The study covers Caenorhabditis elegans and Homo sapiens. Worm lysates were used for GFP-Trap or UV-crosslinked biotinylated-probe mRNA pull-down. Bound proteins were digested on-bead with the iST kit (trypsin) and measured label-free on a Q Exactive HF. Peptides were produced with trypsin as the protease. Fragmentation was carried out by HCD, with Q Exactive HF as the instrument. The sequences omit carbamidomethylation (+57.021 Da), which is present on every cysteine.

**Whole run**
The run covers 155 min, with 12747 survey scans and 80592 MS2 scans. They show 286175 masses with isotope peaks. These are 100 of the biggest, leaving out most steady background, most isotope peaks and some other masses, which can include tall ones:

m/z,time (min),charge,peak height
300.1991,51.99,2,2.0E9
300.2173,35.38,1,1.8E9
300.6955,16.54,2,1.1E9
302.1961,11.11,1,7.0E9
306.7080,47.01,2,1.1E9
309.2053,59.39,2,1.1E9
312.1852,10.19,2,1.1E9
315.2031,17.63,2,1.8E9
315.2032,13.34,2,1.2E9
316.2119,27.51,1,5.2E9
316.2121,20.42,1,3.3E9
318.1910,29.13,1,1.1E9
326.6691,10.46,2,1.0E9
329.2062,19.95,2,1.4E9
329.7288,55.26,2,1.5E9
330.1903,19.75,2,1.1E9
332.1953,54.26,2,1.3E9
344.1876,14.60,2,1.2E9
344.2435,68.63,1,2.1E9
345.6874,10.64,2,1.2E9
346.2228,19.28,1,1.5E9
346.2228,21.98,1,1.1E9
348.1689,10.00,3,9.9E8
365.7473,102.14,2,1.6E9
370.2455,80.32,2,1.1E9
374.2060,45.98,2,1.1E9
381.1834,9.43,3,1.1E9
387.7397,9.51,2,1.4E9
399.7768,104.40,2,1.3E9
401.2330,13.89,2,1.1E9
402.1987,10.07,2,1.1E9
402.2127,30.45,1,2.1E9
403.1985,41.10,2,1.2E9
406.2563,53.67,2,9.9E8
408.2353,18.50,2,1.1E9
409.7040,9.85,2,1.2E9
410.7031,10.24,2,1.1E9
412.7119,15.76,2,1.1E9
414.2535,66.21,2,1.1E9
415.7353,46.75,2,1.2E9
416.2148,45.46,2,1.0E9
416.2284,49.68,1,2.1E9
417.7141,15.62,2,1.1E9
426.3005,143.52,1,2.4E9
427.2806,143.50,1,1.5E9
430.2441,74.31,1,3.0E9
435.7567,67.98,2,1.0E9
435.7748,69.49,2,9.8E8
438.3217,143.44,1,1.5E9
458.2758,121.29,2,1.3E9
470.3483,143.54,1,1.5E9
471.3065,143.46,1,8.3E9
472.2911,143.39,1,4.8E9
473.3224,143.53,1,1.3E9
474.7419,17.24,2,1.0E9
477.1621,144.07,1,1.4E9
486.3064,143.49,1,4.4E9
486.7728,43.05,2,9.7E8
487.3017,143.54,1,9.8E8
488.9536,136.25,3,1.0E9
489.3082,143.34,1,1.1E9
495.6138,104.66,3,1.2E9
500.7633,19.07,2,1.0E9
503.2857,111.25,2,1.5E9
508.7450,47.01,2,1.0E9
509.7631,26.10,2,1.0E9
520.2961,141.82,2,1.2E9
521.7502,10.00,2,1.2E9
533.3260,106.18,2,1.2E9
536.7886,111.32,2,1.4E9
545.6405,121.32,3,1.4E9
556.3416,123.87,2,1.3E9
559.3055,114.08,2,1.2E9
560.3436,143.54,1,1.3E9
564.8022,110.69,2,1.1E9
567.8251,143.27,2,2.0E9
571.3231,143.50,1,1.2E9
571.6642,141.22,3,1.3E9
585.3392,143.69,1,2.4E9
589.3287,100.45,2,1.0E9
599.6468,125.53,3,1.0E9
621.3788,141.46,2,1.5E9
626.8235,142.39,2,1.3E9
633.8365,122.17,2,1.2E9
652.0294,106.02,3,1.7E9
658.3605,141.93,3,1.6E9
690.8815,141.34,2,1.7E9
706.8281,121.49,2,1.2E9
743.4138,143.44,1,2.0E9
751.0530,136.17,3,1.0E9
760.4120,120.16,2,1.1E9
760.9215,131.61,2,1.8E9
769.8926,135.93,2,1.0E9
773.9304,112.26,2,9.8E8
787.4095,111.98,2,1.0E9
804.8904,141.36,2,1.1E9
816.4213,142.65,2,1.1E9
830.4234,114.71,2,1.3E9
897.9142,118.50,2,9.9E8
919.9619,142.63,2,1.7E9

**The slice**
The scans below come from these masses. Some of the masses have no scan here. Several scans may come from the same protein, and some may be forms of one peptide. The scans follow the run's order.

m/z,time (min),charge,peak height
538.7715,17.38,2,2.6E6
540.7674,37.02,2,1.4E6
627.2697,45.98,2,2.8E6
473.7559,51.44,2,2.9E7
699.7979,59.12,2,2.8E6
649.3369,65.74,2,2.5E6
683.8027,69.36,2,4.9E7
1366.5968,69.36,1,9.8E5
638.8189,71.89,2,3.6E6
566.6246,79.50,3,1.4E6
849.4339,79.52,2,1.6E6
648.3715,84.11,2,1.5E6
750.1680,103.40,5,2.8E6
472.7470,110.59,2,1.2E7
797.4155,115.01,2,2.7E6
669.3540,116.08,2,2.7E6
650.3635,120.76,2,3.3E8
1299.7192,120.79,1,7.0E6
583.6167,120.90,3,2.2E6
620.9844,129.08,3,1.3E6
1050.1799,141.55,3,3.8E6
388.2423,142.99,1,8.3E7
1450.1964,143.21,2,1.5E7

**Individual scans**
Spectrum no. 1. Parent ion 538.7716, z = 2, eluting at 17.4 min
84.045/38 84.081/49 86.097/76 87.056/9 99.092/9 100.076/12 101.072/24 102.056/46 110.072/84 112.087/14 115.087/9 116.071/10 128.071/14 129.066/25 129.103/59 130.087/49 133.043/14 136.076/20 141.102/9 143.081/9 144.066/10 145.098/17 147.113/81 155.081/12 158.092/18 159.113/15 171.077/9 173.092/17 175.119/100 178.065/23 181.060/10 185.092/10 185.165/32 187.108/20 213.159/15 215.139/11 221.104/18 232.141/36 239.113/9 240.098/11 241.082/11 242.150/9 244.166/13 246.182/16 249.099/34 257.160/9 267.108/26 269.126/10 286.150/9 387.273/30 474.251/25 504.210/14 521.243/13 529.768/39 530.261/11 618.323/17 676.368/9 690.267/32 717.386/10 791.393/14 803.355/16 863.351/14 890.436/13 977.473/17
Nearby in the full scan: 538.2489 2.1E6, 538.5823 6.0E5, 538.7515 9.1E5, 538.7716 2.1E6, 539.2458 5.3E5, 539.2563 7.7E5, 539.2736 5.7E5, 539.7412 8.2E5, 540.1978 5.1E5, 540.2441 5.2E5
Peak labels: imm(E-18) 84.045, imm(L/I) 86.097, a1 102.056, imm(R-17) 112.087, y1-17 158.092, y1 175.119, y2-17 257.160, b2-17 269.126, b2 286.150, y3 387.273, y8^2 474.251, precursor-18^2 529.768, precursor-17^2 530.261, y6 676.368, b6 690.267, y7 791.393, b7 803.355
Suggested sequence: ERDSSDIVR, 0.85

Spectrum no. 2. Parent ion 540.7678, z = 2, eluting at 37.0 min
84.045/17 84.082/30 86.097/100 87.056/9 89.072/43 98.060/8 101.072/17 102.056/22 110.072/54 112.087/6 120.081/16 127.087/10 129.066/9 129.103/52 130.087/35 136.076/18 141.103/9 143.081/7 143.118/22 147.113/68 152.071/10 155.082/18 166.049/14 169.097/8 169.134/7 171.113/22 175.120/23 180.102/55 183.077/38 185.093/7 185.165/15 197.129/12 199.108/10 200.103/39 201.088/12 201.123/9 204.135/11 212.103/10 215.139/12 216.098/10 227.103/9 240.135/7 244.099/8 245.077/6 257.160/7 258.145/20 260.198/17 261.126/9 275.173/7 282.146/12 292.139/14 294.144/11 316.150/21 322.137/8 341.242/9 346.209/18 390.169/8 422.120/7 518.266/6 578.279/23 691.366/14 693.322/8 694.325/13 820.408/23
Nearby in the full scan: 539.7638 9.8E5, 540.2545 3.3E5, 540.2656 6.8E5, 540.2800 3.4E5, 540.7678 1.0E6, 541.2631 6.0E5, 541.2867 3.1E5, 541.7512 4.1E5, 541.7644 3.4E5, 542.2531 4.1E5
Peak labels: imm(E-18) 84.045, imm(K-17) 84.082, imm(L/I) 86.097, imm(E) 102.056, y1-18 129.103, y1-17 130.087, y1 147.113, b2-64 197.129, internal SGA 216.098, internal LSG-18 240.135, internal LSG 258.145, b2 261.126, b3 390.169, y6 578.279, y7 691.366, y8 820.408
Suggested sequence: IM(ox)ELSGATDK, 0.90

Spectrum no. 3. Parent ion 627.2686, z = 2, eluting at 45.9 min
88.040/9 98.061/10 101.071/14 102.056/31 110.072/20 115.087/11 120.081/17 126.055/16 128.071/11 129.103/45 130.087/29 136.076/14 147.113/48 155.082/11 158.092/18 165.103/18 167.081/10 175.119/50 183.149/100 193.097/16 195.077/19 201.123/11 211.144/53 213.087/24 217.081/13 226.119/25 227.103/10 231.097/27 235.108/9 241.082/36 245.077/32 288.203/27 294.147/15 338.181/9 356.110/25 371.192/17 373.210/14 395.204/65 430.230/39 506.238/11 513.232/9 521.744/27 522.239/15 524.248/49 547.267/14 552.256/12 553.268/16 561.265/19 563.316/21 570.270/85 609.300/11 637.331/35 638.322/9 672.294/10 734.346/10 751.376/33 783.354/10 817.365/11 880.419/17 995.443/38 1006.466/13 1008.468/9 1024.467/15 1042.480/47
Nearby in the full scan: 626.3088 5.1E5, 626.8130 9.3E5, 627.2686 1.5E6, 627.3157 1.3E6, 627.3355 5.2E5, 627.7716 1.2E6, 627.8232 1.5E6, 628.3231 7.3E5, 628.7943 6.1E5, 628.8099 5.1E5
Peak labels: imm(D) 88.040, a1 102.056, imm(Y) 136.076, y1-17 158.092, y1 175.119, a2 231.097, b2-18 241.082, y2 338.181, b3-18 356.110, y3 395.204, y4-18 506.238, y4 524.248, y5 637.331, y6-17 734.346, y6 751.376, y7 880.419, y8 995.443
Suggested sequence: EEDENLEGYR, 0.99

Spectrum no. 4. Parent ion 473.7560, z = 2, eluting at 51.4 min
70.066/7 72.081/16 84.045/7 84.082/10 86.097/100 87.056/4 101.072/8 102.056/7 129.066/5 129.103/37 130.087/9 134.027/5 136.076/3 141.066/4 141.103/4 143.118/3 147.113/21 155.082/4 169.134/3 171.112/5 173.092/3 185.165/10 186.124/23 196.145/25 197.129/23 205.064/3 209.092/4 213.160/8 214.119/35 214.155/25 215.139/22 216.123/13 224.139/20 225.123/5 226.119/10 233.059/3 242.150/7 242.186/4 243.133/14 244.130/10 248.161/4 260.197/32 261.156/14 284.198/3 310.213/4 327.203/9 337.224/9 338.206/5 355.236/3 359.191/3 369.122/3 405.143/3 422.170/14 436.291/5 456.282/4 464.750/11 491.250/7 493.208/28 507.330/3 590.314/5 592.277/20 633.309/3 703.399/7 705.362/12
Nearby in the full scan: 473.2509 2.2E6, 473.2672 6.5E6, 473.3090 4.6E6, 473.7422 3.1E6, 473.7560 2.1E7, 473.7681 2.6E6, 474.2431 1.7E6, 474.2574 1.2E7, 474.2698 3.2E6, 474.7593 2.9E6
Peak labels: imm(V) 72.081, imm(Q-17) 84.045, imm(K-17) 84.082, imm(L/I) 86.097, a1 101.072, y1-18 129.103, y1-17 130.087, internal VA-28 143.118, y1 147.113, internal VA 171.112, internal IV-28 185.165, internal IV 213.160, a2 214.155, b2-18 224.139, b2-17 225.123, b2 242.150, y2-18 244.130, internal IVA 284.198, b3-18 337.224, b3-17 338.206, b3 355.236, y3-17 405.143, y3 422.170, b4-18 436.291, precursor-18^2 464.750, y4 493.208, b5-18 507.330, y5 592.277, y6 705.362
Suggested sequence: QLIVACN(deam)K, 0.99

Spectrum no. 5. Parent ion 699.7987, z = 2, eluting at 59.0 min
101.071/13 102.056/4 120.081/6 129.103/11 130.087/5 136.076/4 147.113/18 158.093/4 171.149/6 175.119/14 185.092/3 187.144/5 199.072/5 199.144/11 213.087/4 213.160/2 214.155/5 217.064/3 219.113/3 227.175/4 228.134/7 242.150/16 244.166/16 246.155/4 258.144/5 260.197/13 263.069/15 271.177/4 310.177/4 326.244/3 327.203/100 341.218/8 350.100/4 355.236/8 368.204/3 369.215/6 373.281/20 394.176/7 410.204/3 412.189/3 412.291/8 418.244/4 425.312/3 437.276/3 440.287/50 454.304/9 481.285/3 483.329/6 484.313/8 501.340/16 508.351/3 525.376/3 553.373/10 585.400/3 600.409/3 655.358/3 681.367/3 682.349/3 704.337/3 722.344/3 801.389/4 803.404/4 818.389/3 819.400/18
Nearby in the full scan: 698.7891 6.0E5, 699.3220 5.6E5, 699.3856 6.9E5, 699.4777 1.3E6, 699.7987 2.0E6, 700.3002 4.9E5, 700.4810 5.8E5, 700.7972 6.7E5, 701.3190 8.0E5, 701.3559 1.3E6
Peak labels: imm(E) 102.056, imm(F) 120.081, y1-17 158.093, y1 175.119, b2-64 199.072, y2 246.155, b2 263.069, b3 350.100, y7^2 410.204, y6-18 704.337, y6 722.344, y7-18 801.389, y7 819.400
Suggested sequence: M(ox)DSTEPP(ox)FSEAR, 0.35

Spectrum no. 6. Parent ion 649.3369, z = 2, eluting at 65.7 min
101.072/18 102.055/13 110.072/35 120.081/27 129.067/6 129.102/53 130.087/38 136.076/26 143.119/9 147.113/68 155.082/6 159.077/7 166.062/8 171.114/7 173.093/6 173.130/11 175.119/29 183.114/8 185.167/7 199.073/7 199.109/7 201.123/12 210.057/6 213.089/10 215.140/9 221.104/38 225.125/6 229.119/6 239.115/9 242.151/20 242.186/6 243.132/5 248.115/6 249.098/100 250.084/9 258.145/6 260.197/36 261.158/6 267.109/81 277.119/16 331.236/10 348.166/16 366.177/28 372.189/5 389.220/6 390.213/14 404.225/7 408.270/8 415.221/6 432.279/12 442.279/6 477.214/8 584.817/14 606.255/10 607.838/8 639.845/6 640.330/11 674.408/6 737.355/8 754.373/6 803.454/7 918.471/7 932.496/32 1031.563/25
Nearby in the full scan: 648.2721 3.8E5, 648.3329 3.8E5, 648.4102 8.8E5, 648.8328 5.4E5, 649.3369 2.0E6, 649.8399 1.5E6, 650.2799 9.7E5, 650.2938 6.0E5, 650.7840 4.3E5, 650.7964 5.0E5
Peak labels: a1 102.055, imm(H) 110.072, y1-18 129.102, y1-17 130.087, y1 147.113, internal TA-18 155.082, internal TA 173.093, internal VE-28 201.123, internal EI-28 215.140, internal EI-18 225.125, internal VE 229.119, a2 239.115, y2-18 242.186, internal EI 243.132, b2-18 249.098, y2 260.197, b2 267.109, y3 331.236, b3-18 348.166, b3 366.177, internal IETA 415.221, y4 432.279, b4-18 477.214, y10^2 584.817, b5-18 606.255, precursor-18^2 640.330, y6 674.408, b6 737.355, y7 803.454, y8 932.496, y9 1031.563
Suggested sequence: EHVEEIETALK, 0.99

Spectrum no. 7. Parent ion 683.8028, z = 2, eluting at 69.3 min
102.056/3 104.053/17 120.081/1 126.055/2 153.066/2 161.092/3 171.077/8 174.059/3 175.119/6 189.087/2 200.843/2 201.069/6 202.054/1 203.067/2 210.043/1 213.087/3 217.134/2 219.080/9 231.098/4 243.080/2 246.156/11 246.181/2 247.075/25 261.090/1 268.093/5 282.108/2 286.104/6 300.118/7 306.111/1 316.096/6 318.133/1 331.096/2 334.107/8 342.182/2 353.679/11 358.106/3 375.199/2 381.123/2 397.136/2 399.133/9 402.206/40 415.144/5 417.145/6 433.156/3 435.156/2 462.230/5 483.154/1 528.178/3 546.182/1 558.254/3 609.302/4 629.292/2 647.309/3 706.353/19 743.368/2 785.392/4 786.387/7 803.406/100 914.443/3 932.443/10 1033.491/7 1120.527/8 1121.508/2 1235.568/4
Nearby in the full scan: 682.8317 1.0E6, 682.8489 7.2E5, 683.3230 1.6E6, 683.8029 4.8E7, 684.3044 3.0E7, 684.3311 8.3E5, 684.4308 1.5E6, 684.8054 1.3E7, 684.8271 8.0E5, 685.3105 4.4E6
Peak labels: imm(E) 102.056, imm(M) 104.053, imm(F) 120.081, internal ST-28 161.092, internal ST-18 171.077, y1 175.119, internal ST 189.087, internal DS 203.067, internal TE-18 213.087, a2 219.080, internal TE 231.098, y2 246.156, b2 247.075, a3 306.111, b3-18 316.096, b3 334.107, internal PPF 342.182, y6^2 353.679, y3 375.199, y7^2 402.206, b4-18 417.145, internal DSTE 433.156, b4 435.156, y4 462.230, b5-18 546.182, internal PPFSE 558.254, y5 609.302, internal PPFSEA 629.292, y6 706.353, y7-18 785.392, y7-17 786.387, y7 803.406, y8-18 914.443, y8 932.443, y9 1033.491, y10 1120.527
Suggested sequence: MDSTEPPFSEAR, 0.99

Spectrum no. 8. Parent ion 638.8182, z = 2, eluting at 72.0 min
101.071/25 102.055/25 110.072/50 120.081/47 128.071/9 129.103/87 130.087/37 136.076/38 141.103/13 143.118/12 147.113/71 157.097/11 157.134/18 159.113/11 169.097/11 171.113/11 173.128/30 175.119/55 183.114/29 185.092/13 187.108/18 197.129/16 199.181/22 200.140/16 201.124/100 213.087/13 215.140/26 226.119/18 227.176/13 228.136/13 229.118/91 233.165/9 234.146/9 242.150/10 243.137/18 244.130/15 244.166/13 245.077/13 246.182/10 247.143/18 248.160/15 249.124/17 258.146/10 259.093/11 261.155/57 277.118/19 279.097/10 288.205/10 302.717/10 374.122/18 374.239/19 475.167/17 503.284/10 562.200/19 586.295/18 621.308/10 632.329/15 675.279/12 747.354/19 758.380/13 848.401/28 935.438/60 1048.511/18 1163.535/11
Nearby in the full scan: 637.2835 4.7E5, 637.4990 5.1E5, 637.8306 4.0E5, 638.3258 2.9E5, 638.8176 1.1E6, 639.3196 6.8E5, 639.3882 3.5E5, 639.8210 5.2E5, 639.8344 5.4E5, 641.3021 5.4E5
Peak labels: imm(E) 102.055, y1-18 129.103, y1-17 130.087, y1 147.113, a2 201.124, b2 229.118, y2-17 244.130, y2 261.155, internal DEE 374.122, y3 374.239, internal TDEE 475.167, y4 503.284, y5 632.329, y6 747.354, y7 848.401, y8 935.438, y9 1048.511, y10 1163.535
Suggested sequence: LDISTDEEINK, 0.99

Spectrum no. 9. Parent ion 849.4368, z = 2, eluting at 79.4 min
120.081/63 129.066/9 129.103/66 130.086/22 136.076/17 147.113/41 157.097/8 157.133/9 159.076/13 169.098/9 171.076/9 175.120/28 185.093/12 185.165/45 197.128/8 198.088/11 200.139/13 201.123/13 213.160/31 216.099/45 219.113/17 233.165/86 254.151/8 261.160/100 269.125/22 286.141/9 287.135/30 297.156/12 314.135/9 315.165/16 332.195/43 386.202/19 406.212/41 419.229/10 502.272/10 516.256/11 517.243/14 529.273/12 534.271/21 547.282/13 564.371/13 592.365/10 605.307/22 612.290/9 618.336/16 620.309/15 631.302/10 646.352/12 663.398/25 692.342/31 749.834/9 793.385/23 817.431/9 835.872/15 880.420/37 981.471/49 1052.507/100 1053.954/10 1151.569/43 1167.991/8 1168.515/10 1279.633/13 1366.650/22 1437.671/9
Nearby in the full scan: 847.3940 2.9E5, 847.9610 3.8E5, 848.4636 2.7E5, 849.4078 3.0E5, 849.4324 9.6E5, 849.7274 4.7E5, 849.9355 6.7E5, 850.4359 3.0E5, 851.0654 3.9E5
Peak labels: imm(F) 120.081, y1-18 129.103, y1-17 130.086, y1 147.113, internal AS 159.076, internal SQ-18 198.088, internal SQ 216.099, internal FA 219.113, a2 233.165, b2 261.160, internal ASQ-18 269.125, internal ASQ 287.135, internal SQV-18 297.156, internal SQV 315.165, b3 332.195, internal ASQV 386.202, y3 406.212, b4 419.229, y4-18 516.256, y4-17 517.243, b5-18 529.273, y4 534.271, b5 547.282, y5 605.307, b6 646.352, y6 692.342, y7 793.385, y8 880.420, y9 981.471, y10 1052.507, y11 1151.569, y12 1279.633, y13 1366.650
Suggested sequence: LFASQVATSTSAQCVK, 0.90

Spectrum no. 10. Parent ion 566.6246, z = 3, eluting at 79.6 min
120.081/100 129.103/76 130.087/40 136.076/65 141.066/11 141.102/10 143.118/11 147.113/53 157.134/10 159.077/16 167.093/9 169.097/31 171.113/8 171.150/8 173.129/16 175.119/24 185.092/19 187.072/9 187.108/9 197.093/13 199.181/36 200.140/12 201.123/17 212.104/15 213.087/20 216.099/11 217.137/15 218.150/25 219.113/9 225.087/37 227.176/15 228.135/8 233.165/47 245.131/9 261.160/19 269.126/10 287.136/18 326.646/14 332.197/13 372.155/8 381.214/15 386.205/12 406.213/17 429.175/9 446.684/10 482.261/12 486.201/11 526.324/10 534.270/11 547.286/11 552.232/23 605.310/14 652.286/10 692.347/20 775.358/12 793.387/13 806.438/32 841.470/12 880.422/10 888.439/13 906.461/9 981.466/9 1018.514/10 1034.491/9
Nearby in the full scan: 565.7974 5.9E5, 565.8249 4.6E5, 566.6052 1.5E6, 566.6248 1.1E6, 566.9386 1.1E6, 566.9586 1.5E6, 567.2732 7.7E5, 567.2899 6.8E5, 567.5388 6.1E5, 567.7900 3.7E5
The same neutral mass as scan 9, in a different charge state and at about the same time. The peaks in common include scan 9's y1, y3, y4, y5, y6, y7, y8 and y9.
Peak labels: imm(F) 120.081, y1-18 129.103, y1-17 130.087, y1 147.113, a2 233.165, b2 261.160, internal ASQ-18 269.126, internal ASQ 287.136, b3 332.197, internal ASQV 386.205, y3 406.213, y4 534.270, b5 547.286, y5 605.310, y6 692.347, y7 793.387, y8 880.422, b9-17 888.439, y9 981.466, y10-18 1034.491
Suggested sequence: LFASQVATSTSAQCVK, 0.99

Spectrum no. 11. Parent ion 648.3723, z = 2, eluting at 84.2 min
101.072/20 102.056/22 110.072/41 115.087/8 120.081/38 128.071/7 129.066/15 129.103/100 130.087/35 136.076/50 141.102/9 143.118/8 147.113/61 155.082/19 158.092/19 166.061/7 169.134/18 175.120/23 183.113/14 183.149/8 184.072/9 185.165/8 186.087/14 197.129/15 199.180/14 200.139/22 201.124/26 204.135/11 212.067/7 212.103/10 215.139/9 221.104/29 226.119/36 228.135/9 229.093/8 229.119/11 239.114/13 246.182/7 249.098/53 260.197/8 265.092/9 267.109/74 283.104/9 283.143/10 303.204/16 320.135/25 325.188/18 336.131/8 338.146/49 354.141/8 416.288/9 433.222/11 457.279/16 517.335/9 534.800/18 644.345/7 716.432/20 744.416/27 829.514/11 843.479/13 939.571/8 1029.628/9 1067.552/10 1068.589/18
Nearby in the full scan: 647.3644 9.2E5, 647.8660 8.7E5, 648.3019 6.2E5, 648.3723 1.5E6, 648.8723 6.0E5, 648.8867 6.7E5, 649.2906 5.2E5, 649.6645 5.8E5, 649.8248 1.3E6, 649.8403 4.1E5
Peak labels: no assignments
Suggested sequence: no confident match

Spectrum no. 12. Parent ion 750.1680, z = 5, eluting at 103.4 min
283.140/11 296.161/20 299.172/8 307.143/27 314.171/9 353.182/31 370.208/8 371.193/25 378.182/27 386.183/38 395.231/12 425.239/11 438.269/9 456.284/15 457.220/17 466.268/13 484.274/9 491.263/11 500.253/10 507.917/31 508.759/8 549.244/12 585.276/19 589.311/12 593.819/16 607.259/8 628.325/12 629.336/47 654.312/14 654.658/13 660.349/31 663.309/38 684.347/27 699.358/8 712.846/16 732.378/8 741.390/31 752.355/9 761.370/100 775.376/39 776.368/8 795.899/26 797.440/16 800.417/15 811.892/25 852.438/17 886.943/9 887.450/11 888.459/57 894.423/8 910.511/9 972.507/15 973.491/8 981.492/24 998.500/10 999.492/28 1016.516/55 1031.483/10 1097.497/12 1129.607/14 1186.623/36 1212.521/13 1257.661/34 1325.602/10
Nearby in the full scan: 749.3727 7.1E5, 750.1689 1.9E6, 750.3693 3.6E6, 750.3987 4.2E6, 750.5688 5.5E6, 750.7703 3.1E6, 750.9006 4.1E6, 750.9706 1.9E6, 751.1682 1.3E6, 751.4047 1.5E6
Peak labels: internal PGQ 283.140, internal AQV 299.172, y2 307.143, y3 378.182, b3 386.183, internal PVLD 425.239, b4 457.220, y4 491.263, y13^3 507.917, y9^2 549.244, b5 585.276, y5 628.325, y11-18^2 654.312, b18^3 654.658, y11^2 663.309, b6 684.347, y6 699.358, y12^2 712.846, y13-18^2 752.355, y13^2 761.370, b14^2 795.899, b7 797.440, y7 800.417, y14^2 811.892, b15^2 852.438, b16-18^2 886.943, b16-17^2 887.450, b8 910.511, b18^2 981.492, y9 1097.497, y10 1212.521, y11 1325.602
Suggested sequence: TFHAQVIIM(ox)NHPGQISNGYTPVLDCHTAHIACK, 0.99

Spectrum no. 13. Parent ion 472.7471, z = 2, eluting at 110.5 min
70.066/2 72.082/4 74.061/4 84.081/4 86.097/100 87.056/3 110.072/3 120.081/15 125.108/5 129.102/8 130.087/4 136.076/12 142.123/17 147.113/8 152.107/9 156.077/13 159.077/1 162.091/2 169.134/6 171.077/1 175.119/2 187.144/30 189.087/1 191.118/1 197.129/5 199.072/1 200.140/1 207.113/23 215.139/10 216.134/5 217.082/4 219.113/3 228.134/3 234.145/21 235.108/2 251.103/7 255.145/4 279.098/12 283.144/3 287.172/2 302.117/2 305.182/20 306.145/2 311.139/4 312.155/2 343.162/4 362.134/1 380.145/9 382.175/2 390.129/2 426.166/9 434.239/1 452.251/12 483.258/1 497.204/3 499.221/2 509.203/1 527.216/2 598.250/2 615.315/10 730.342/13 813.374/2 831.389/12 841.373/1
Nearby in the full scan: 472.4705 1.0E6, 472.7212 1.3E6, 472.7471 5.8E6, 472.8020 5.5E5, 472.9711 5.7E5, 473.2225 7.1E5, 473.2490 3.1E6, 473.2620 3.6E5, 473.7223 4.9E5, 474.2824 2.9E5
Peak labels: imm(V) 72.082, imm(L/I) 86.097, imm(N) 87.056, imm(H) 110.072, imm(F) 120.081, y1 156.077, a2 207.113, b2 235.108, y2 255.145, internal NLD 343.162, y4 483.258
Suggested sequence: SFNLDIVH, 0.95

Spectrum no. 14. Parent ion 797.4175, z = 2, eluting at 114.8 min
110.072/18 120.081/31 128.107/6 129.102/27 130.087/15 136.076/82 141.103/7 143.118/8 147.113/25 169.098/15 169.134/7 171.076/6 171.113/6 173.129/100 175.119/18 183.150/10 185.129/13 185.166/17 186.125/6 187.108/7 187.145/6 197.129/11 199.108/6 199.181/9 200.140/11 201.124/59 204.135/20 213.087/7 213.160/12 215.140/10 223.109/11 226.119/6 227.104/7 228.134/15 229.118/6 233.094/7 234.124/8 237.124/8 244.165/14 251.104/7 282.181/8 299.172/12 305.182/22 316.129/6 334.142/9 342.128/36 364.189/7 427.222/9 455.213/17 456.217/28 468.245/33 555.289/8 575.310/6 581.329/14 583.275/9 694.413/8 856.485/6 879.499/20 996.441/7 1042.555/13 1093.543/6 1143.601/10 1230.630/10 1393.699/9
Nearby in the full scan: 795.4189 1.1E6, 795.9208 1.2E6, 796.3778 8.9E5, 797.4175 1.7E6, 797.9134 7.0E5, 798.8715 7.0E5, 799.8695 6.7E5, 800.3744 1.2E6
Peak labels: y1-18 129.102, y1-17 130.087, imm(Y) 136.076, y1 147.113, a2 173.129, y2-18 186.125, y2-17 187.108, b2 201.124, y2 204.135, internal YS-28 223.109, internal YS-18 233.094, internal YS 251.104, internal GQL 299.172, y3 305.182, b3 364.189, y4 468.245, y5 581.329, y6 694.413, y8 879.499, y9 1042.555, y10 1143.601, y11 1230.630, y12 1393.699
Suggested sequence: TVYSTYGQLLYTGK, 0.99

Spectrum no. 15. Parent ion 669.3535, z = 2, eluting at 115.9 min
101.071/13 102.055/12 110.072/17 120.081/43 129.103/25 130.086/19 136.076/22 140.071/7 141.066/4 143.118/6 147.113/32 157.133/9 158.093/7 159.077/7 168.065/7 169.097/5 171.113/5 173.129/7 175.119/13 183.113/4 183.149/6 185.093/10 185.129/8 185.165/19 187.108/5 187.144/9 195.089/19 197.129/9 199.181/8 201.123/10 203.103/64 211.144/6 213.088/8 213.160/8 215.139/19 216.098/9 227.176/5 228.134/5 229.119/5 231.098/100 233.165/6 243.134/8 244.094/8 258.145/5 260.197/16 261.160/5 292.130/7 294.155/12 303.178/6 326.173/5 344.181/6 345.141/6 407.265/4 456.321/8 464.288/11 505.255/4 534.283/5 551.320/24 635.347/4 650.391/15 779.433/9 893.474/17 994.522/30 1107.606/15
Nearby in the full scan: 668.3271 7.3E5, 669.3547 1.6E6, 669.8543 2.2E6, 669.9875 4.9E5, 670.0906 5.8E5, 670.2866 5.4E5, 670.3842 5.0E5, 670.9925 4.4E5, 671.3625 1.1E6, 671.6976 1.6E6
Peak labels: imm(E) 102.055, imm(F) 120.081, y1-18 129.103, y1-17 130.086, y1 147.113, internal VS-18 169.097, internal VS 187.108, internal IT-28 187.144, internal IT-18 197.129, internal EV-28 201.123, a2 203.103, b2-18 213.088, internal IT 215.139, internal TN 216.098, internal EV 229.119, b2 231.098, internal FI-28 233.165, internal EI 243.134, internal NE 244.094, y2 260.197, internal FI 261.160, internal SGF 292.130, b3-18 326.173, b3 344.181, internal TNE 345.141, y3 407.265, y4 464.288, y5 551.320, y6 650.391, y7 779.433, y8 893.474, y9 994.522, y10 1107.606
Suggested sequence: TEITNEVSGFIK, 0.99

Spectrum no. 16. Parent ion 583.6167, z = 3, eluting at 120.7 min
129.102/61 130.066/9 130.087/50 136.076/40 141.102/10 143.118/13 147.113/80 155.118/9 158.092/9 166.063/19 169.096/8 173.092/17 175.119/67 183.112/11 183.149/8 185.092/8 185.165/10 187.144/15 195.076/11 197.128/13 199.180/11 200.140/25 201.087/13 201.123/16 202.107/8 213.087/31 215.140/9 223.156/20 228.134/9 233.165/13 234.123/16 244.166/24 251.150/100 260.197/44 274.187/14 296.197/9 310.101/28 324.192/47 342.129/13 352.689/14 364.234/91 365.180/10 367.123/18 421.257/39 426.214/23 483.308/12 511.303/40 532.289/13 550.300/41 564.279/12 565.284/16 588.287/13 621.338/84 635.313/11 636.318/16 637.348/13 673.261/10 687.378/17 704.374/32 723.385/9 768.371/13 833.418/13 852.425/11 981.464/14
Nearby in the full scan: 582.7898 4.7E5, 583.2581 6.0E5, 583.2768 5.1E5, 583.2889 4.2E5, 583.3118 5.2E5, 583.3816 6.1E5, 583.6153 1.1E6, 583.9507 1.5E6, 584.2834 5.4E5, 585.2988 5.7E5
Peak labels: y1-17 158.092, y1 175.119, a2 223.156, b2 251.150, y2 274.187, internal PDE 342.129, b3 364.234, y3 421.257, a4 483.308, b4 511.303, y4-18 532.289, y4 550.300, y5 621.338, y6-64 704.374, b6 723.385, y6 768.371, y7-64 833.418, b7 852.425, b8 981.464
Suggested sequence: LHLFPDEEM(ox)AEFVR, 0.99

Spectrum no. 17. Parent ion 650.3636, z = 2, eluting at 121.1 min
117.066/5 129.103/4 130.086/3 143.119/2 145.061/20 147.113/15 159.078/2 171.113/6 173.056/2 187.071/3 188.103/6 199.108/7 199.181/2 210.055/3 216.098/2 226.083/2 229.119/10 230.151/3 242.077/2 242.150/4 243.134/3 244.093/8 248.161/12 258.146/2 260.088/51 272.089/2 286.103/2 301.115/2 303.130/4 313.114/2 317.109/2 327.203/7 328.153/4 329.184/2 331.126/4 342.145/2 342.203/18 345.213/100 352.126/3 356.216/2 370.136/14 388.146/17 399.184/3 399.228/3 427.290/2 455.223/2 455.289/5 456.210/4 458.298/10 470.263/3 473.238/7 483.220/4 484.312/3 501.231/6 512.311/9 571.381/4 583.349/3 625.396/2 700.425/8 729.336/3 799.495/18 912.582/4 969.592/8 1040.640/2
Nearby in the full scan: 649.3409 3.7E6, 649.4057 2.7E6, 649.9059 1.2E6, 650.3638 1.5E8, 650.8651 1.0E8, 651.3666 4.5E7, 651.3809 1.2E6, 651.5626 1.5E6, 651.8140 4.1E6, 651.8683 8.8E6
Peak labels: a2 117.066, y1-18 129.103, y1-17 130.086, internal GI-28 143.119, b2 145.061, y1 147.113, internal DA-28 159.078, internal GI 171.113, internal GD 173.056, internal DA 187.071, internal PT 199.108, internal VE 229.119, y2-18 230.151, b3-18 242.077, internal AGI 242.150, internal EL 243.134, internal GDA 244.093, y2 248.161, b3 260.088, internal GDAG 301.115, a4 303.130, b4-18 313.114, y3-18 327.203, b4 331.126, y6-17^2 342.203, y3 345.213, internal ELI 356.216, b5-18 370.136, b5 388.146, internal GIVE 399.228, internal IVEL 455.289, y4 458.298, a6 473.238, b6-18 483.220, b6 501.231, y10-17^2 512.311, y5 571.381, y6 700.425, b8 729.336, y7 799.495, y8 912.582, y9 969.592, y10 1040.640
Suggested sequence: SGDAGIVELIPTK, 0.99

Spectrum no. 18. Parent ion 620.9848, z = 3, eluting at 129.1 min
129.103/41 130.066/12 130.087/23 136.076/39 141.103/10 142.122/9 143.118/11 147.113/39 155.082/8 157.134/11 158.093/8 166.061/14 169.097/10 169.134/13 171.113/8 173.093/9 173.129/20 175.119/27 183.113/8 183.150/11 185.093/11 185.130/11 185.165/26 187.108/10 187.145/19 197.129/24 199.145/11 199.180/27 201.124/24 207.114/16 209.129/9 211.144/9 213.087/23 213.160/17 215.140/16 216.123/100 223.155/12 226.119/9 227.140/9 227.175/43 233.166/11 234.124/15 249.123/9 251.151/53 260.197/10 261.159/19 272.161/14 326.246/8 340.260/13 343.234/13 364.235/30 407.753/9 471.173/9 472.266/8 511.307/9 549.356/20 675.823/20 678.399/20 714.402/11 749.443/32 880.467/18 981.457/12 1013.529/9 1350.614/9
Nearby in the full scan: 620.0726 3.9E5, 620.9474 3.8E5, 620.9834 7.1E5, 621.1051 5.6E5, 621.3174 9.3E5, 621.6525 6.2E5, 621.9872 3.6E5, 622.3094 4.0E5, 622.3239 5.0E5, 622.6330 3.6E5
Compared with scan 16, the neutral mass is about 112.10 Da heavier. Shared peaks include scan 16's b2, b3, b4 and b8. Shifted by that mass: scan 16's y6 to 880.467 (y7 here).
Peak labels: y1-18 129.103, y1-17 130.087, y1 147.113, a2 223.155, b2 251.151, b3 364.235, internal PDEE 471.173, b4 511.307, y4 549.356, y11^2 675.823, y5 678.399, y6 749.443, y7 880.467, b8 981.457, y11 1350.614
Suggested sequence: LHLFPDEEMAEFVRK, 0.99

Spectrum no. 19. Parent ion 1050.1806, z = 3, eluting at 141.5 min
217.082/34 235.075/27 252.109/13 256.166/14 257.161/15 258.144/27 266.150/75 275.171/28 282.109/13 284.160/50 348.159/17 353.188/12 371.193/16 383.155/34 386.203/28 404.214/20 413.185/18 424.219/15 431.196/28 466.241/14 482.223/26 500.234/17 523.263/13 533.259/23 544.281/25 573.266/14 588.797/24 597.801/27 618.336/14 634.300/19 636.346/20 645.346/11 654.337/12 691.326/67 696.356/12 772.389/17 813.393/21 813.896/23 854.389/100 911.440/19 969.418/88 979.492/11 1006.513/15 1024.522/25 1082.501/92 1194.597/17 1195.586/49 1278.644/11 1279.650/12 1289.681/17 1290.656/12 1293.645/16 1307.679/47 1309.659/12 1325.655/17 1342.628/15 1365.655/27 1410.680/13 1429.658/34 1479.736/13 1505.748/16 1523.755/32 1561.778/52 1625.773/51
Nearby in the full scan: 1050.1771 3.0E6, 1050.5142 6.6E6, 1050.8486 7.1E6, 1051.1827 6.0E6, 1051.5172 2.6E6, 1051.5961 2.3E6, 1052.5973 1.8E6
Peak labels: b2 217.082, internal SM(ox) 235.075, internal HN 252.109, y2-18 257.161, y2-17 258.144, internal PSV-18 266.150, y2 275.171, internal PSV 284.160, internal SM(ox)I 348.159, internal PSVS 371.193, b4-18 383.155, y3-18 386.203, y3 404.214, internal PVSM(ox) 431.196, internal IHNT 466.241, b5-18 482.223, b5 500.234, y4 533.259, internal PVSM(ox)I 544.281, y5 634.300, y6 691.326, y14^2 813.393, y14^2 M+1 813.896, y7 854.389, y16-18^2 911.440, y8 969.418, y9 1082.501, b12 1195.586, y11 1342.628, y25-18^2 1365.655, b14 1410.680, y12 1429.658, b15-18 1505.748, b15 1523.755, y14-64 1561.778, y14 1625.773
Suggested sequence: TDPSVSAMVGIHNTLPVSM(ox)IIDYGTEEQK, 0.99

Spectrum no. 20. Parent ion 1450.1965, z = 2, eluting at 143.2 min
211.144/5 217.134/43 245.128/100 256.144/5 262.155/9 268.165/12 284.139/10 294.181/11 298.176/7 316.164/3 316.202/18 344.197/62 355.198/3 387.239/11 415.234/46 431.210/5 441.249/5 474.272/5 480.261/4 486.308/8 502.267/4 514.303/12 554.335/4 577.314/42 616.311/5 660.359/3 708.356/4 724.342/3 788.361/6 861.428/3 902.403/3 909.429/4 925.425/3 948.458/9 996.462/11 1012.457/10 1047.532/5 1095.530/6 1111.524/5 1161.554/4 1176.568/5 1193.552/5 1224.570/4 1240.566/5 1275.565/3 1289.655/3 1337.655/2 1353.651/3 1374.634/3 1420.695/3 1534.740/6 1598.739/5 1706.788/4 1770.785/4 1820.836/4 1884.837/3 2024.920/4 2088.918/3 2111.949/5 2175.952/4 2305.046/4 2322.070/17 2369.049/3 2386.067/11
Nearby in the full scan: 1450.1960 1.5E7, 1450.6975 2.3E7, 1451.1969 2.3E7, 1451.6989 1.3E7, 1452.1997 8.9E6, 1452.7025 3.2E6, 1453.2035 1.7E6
Peak labels: b3 268.165, y2 294.181, internal PIS 298.176, internal VPF 344.197, internal PISG 355.198, a4 387.239, b4 415.234, internal PWF 431.210, internal PFVP 441.249, y3 480.261, a5 486.308, internal PISGF 502.267, b5 514.303, internal PFVPI 554.335, y4 577.314, internal PISGFN 616.311, y5 708.356, y7 909.429, y8 996.462, y9 1095.530, y21-64^2 1161.554, y21^2 1193.552, y10 1224.570, y11 1337.655, y12-64 1420.695, y13-64 1534.740, y13 1598.739, y15-64 1706.788, y15 1770.785, y16-64 1820.836, y16 1884.837, y18-64 2024.920, y18 2088.918, y19-64 2111.949, y19 2175.952, b22-18 2305.046, y21-17 2369.049, y21 2386.067
Suggested sequence: AVPFVPISGFNGDNM(ox)LEVSSNMPWFK, 0.80 or AVPFVPISGFNGDNMLEVSSNM(ox)PWFK, 0.15

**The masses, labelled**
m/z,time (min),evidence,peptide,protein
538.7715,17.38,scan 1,ERDSSDIVR,Protein HGH1 homolog (Q9BL64)
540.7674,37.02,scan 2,IM(ox)ELSGATDK,Delta(24)-sterol reductase (Q9XVZ2)
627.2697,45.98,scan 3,EEDENLEGYR,perm-1
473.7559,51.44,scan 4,QLIVACN(deam)K,eef-1A.1
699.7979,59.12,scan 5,M(ox)DSTEPP(ox)FSEAR (only a guess),"eef-1A.1, if the peptide is right"
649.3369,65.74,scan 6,EHVEEIETALK,srdh-1
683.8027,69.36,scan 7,MDSTEPPFSEAR,eef-1A.1
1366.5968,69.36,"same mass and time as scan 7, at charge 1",MDSTEPPFSEAR,eef-1A.1
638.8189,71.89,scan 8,LDISTDEEINK,Choline/carnitine acyltransferase domain-containing protein (Q17499)
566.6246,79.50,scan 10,LFASQVATSTSAQCVK,acdh-1
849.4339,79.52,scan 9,LFASQVATSTSAQCVK,acdh-1
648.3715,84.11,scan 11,unassigned,-
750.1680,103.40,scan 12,TFHAQVIIM(ox)NHPGQISNGYTPVLDCHTAHIACK,eef-1A.1
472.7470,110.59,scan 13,SFNLDIVH,perm-1
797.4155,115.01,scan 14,TVYSTYGQLLYTGK,perm-1
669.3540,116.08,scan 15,TEITNEVSGFIK,eef-1A.1
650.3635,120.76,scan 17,SGDAGIVELIPTK,eef-1A.1
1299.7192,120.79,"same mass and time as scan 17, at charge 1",SGDAGIVELIPTK,eef-1A.1
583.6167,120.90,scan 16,LHLFPDEEM(ox)AEFVR,mrpl-13
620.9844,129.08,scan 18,LHLFPDEEMAEFVRK,mrpl-13
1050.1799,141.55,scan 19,TDPSVSAMVGIHNTLPVSM(ox)IIDYGTEEQK,acdh-1
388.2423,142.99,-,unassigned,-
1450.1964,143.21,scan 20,AVPFVPISGFNGDNM(ox)LEVSSNMPWFK (site uncertain),eef-1A.1

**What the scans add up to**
- Scans 3, 13 and 14: 3 peptides of Epimerase domain-containing protein (perm-1, Q22090). These scans cover residues 266-275, 359-372 and 479-486 of its 486 residues.
- Scans 4, 7, 12, 15, 17 and 20: 6 peptides of Elongation factor 1-alpha (eef-1A.1, P53013). These scans cover residues 147-166, 168-179, 187-212, 339-371 and 396-408 of its 463 residues. Scan 5 may belong here too.
- Scans 9, 10 and 19: 2 peptides of Short/branched chain specific acyl-CoA dehydrogenase, mitochondrial (acdh-1, H2KZG6). These scans cover residues 122-150 and 363-378 of its 427 residues.
- Scans 16 and 18: 2 peptides of Ribosomal protein L13 (mrpl-13, Q95QL2). These scans cover residues 130-144 of its 205 residues.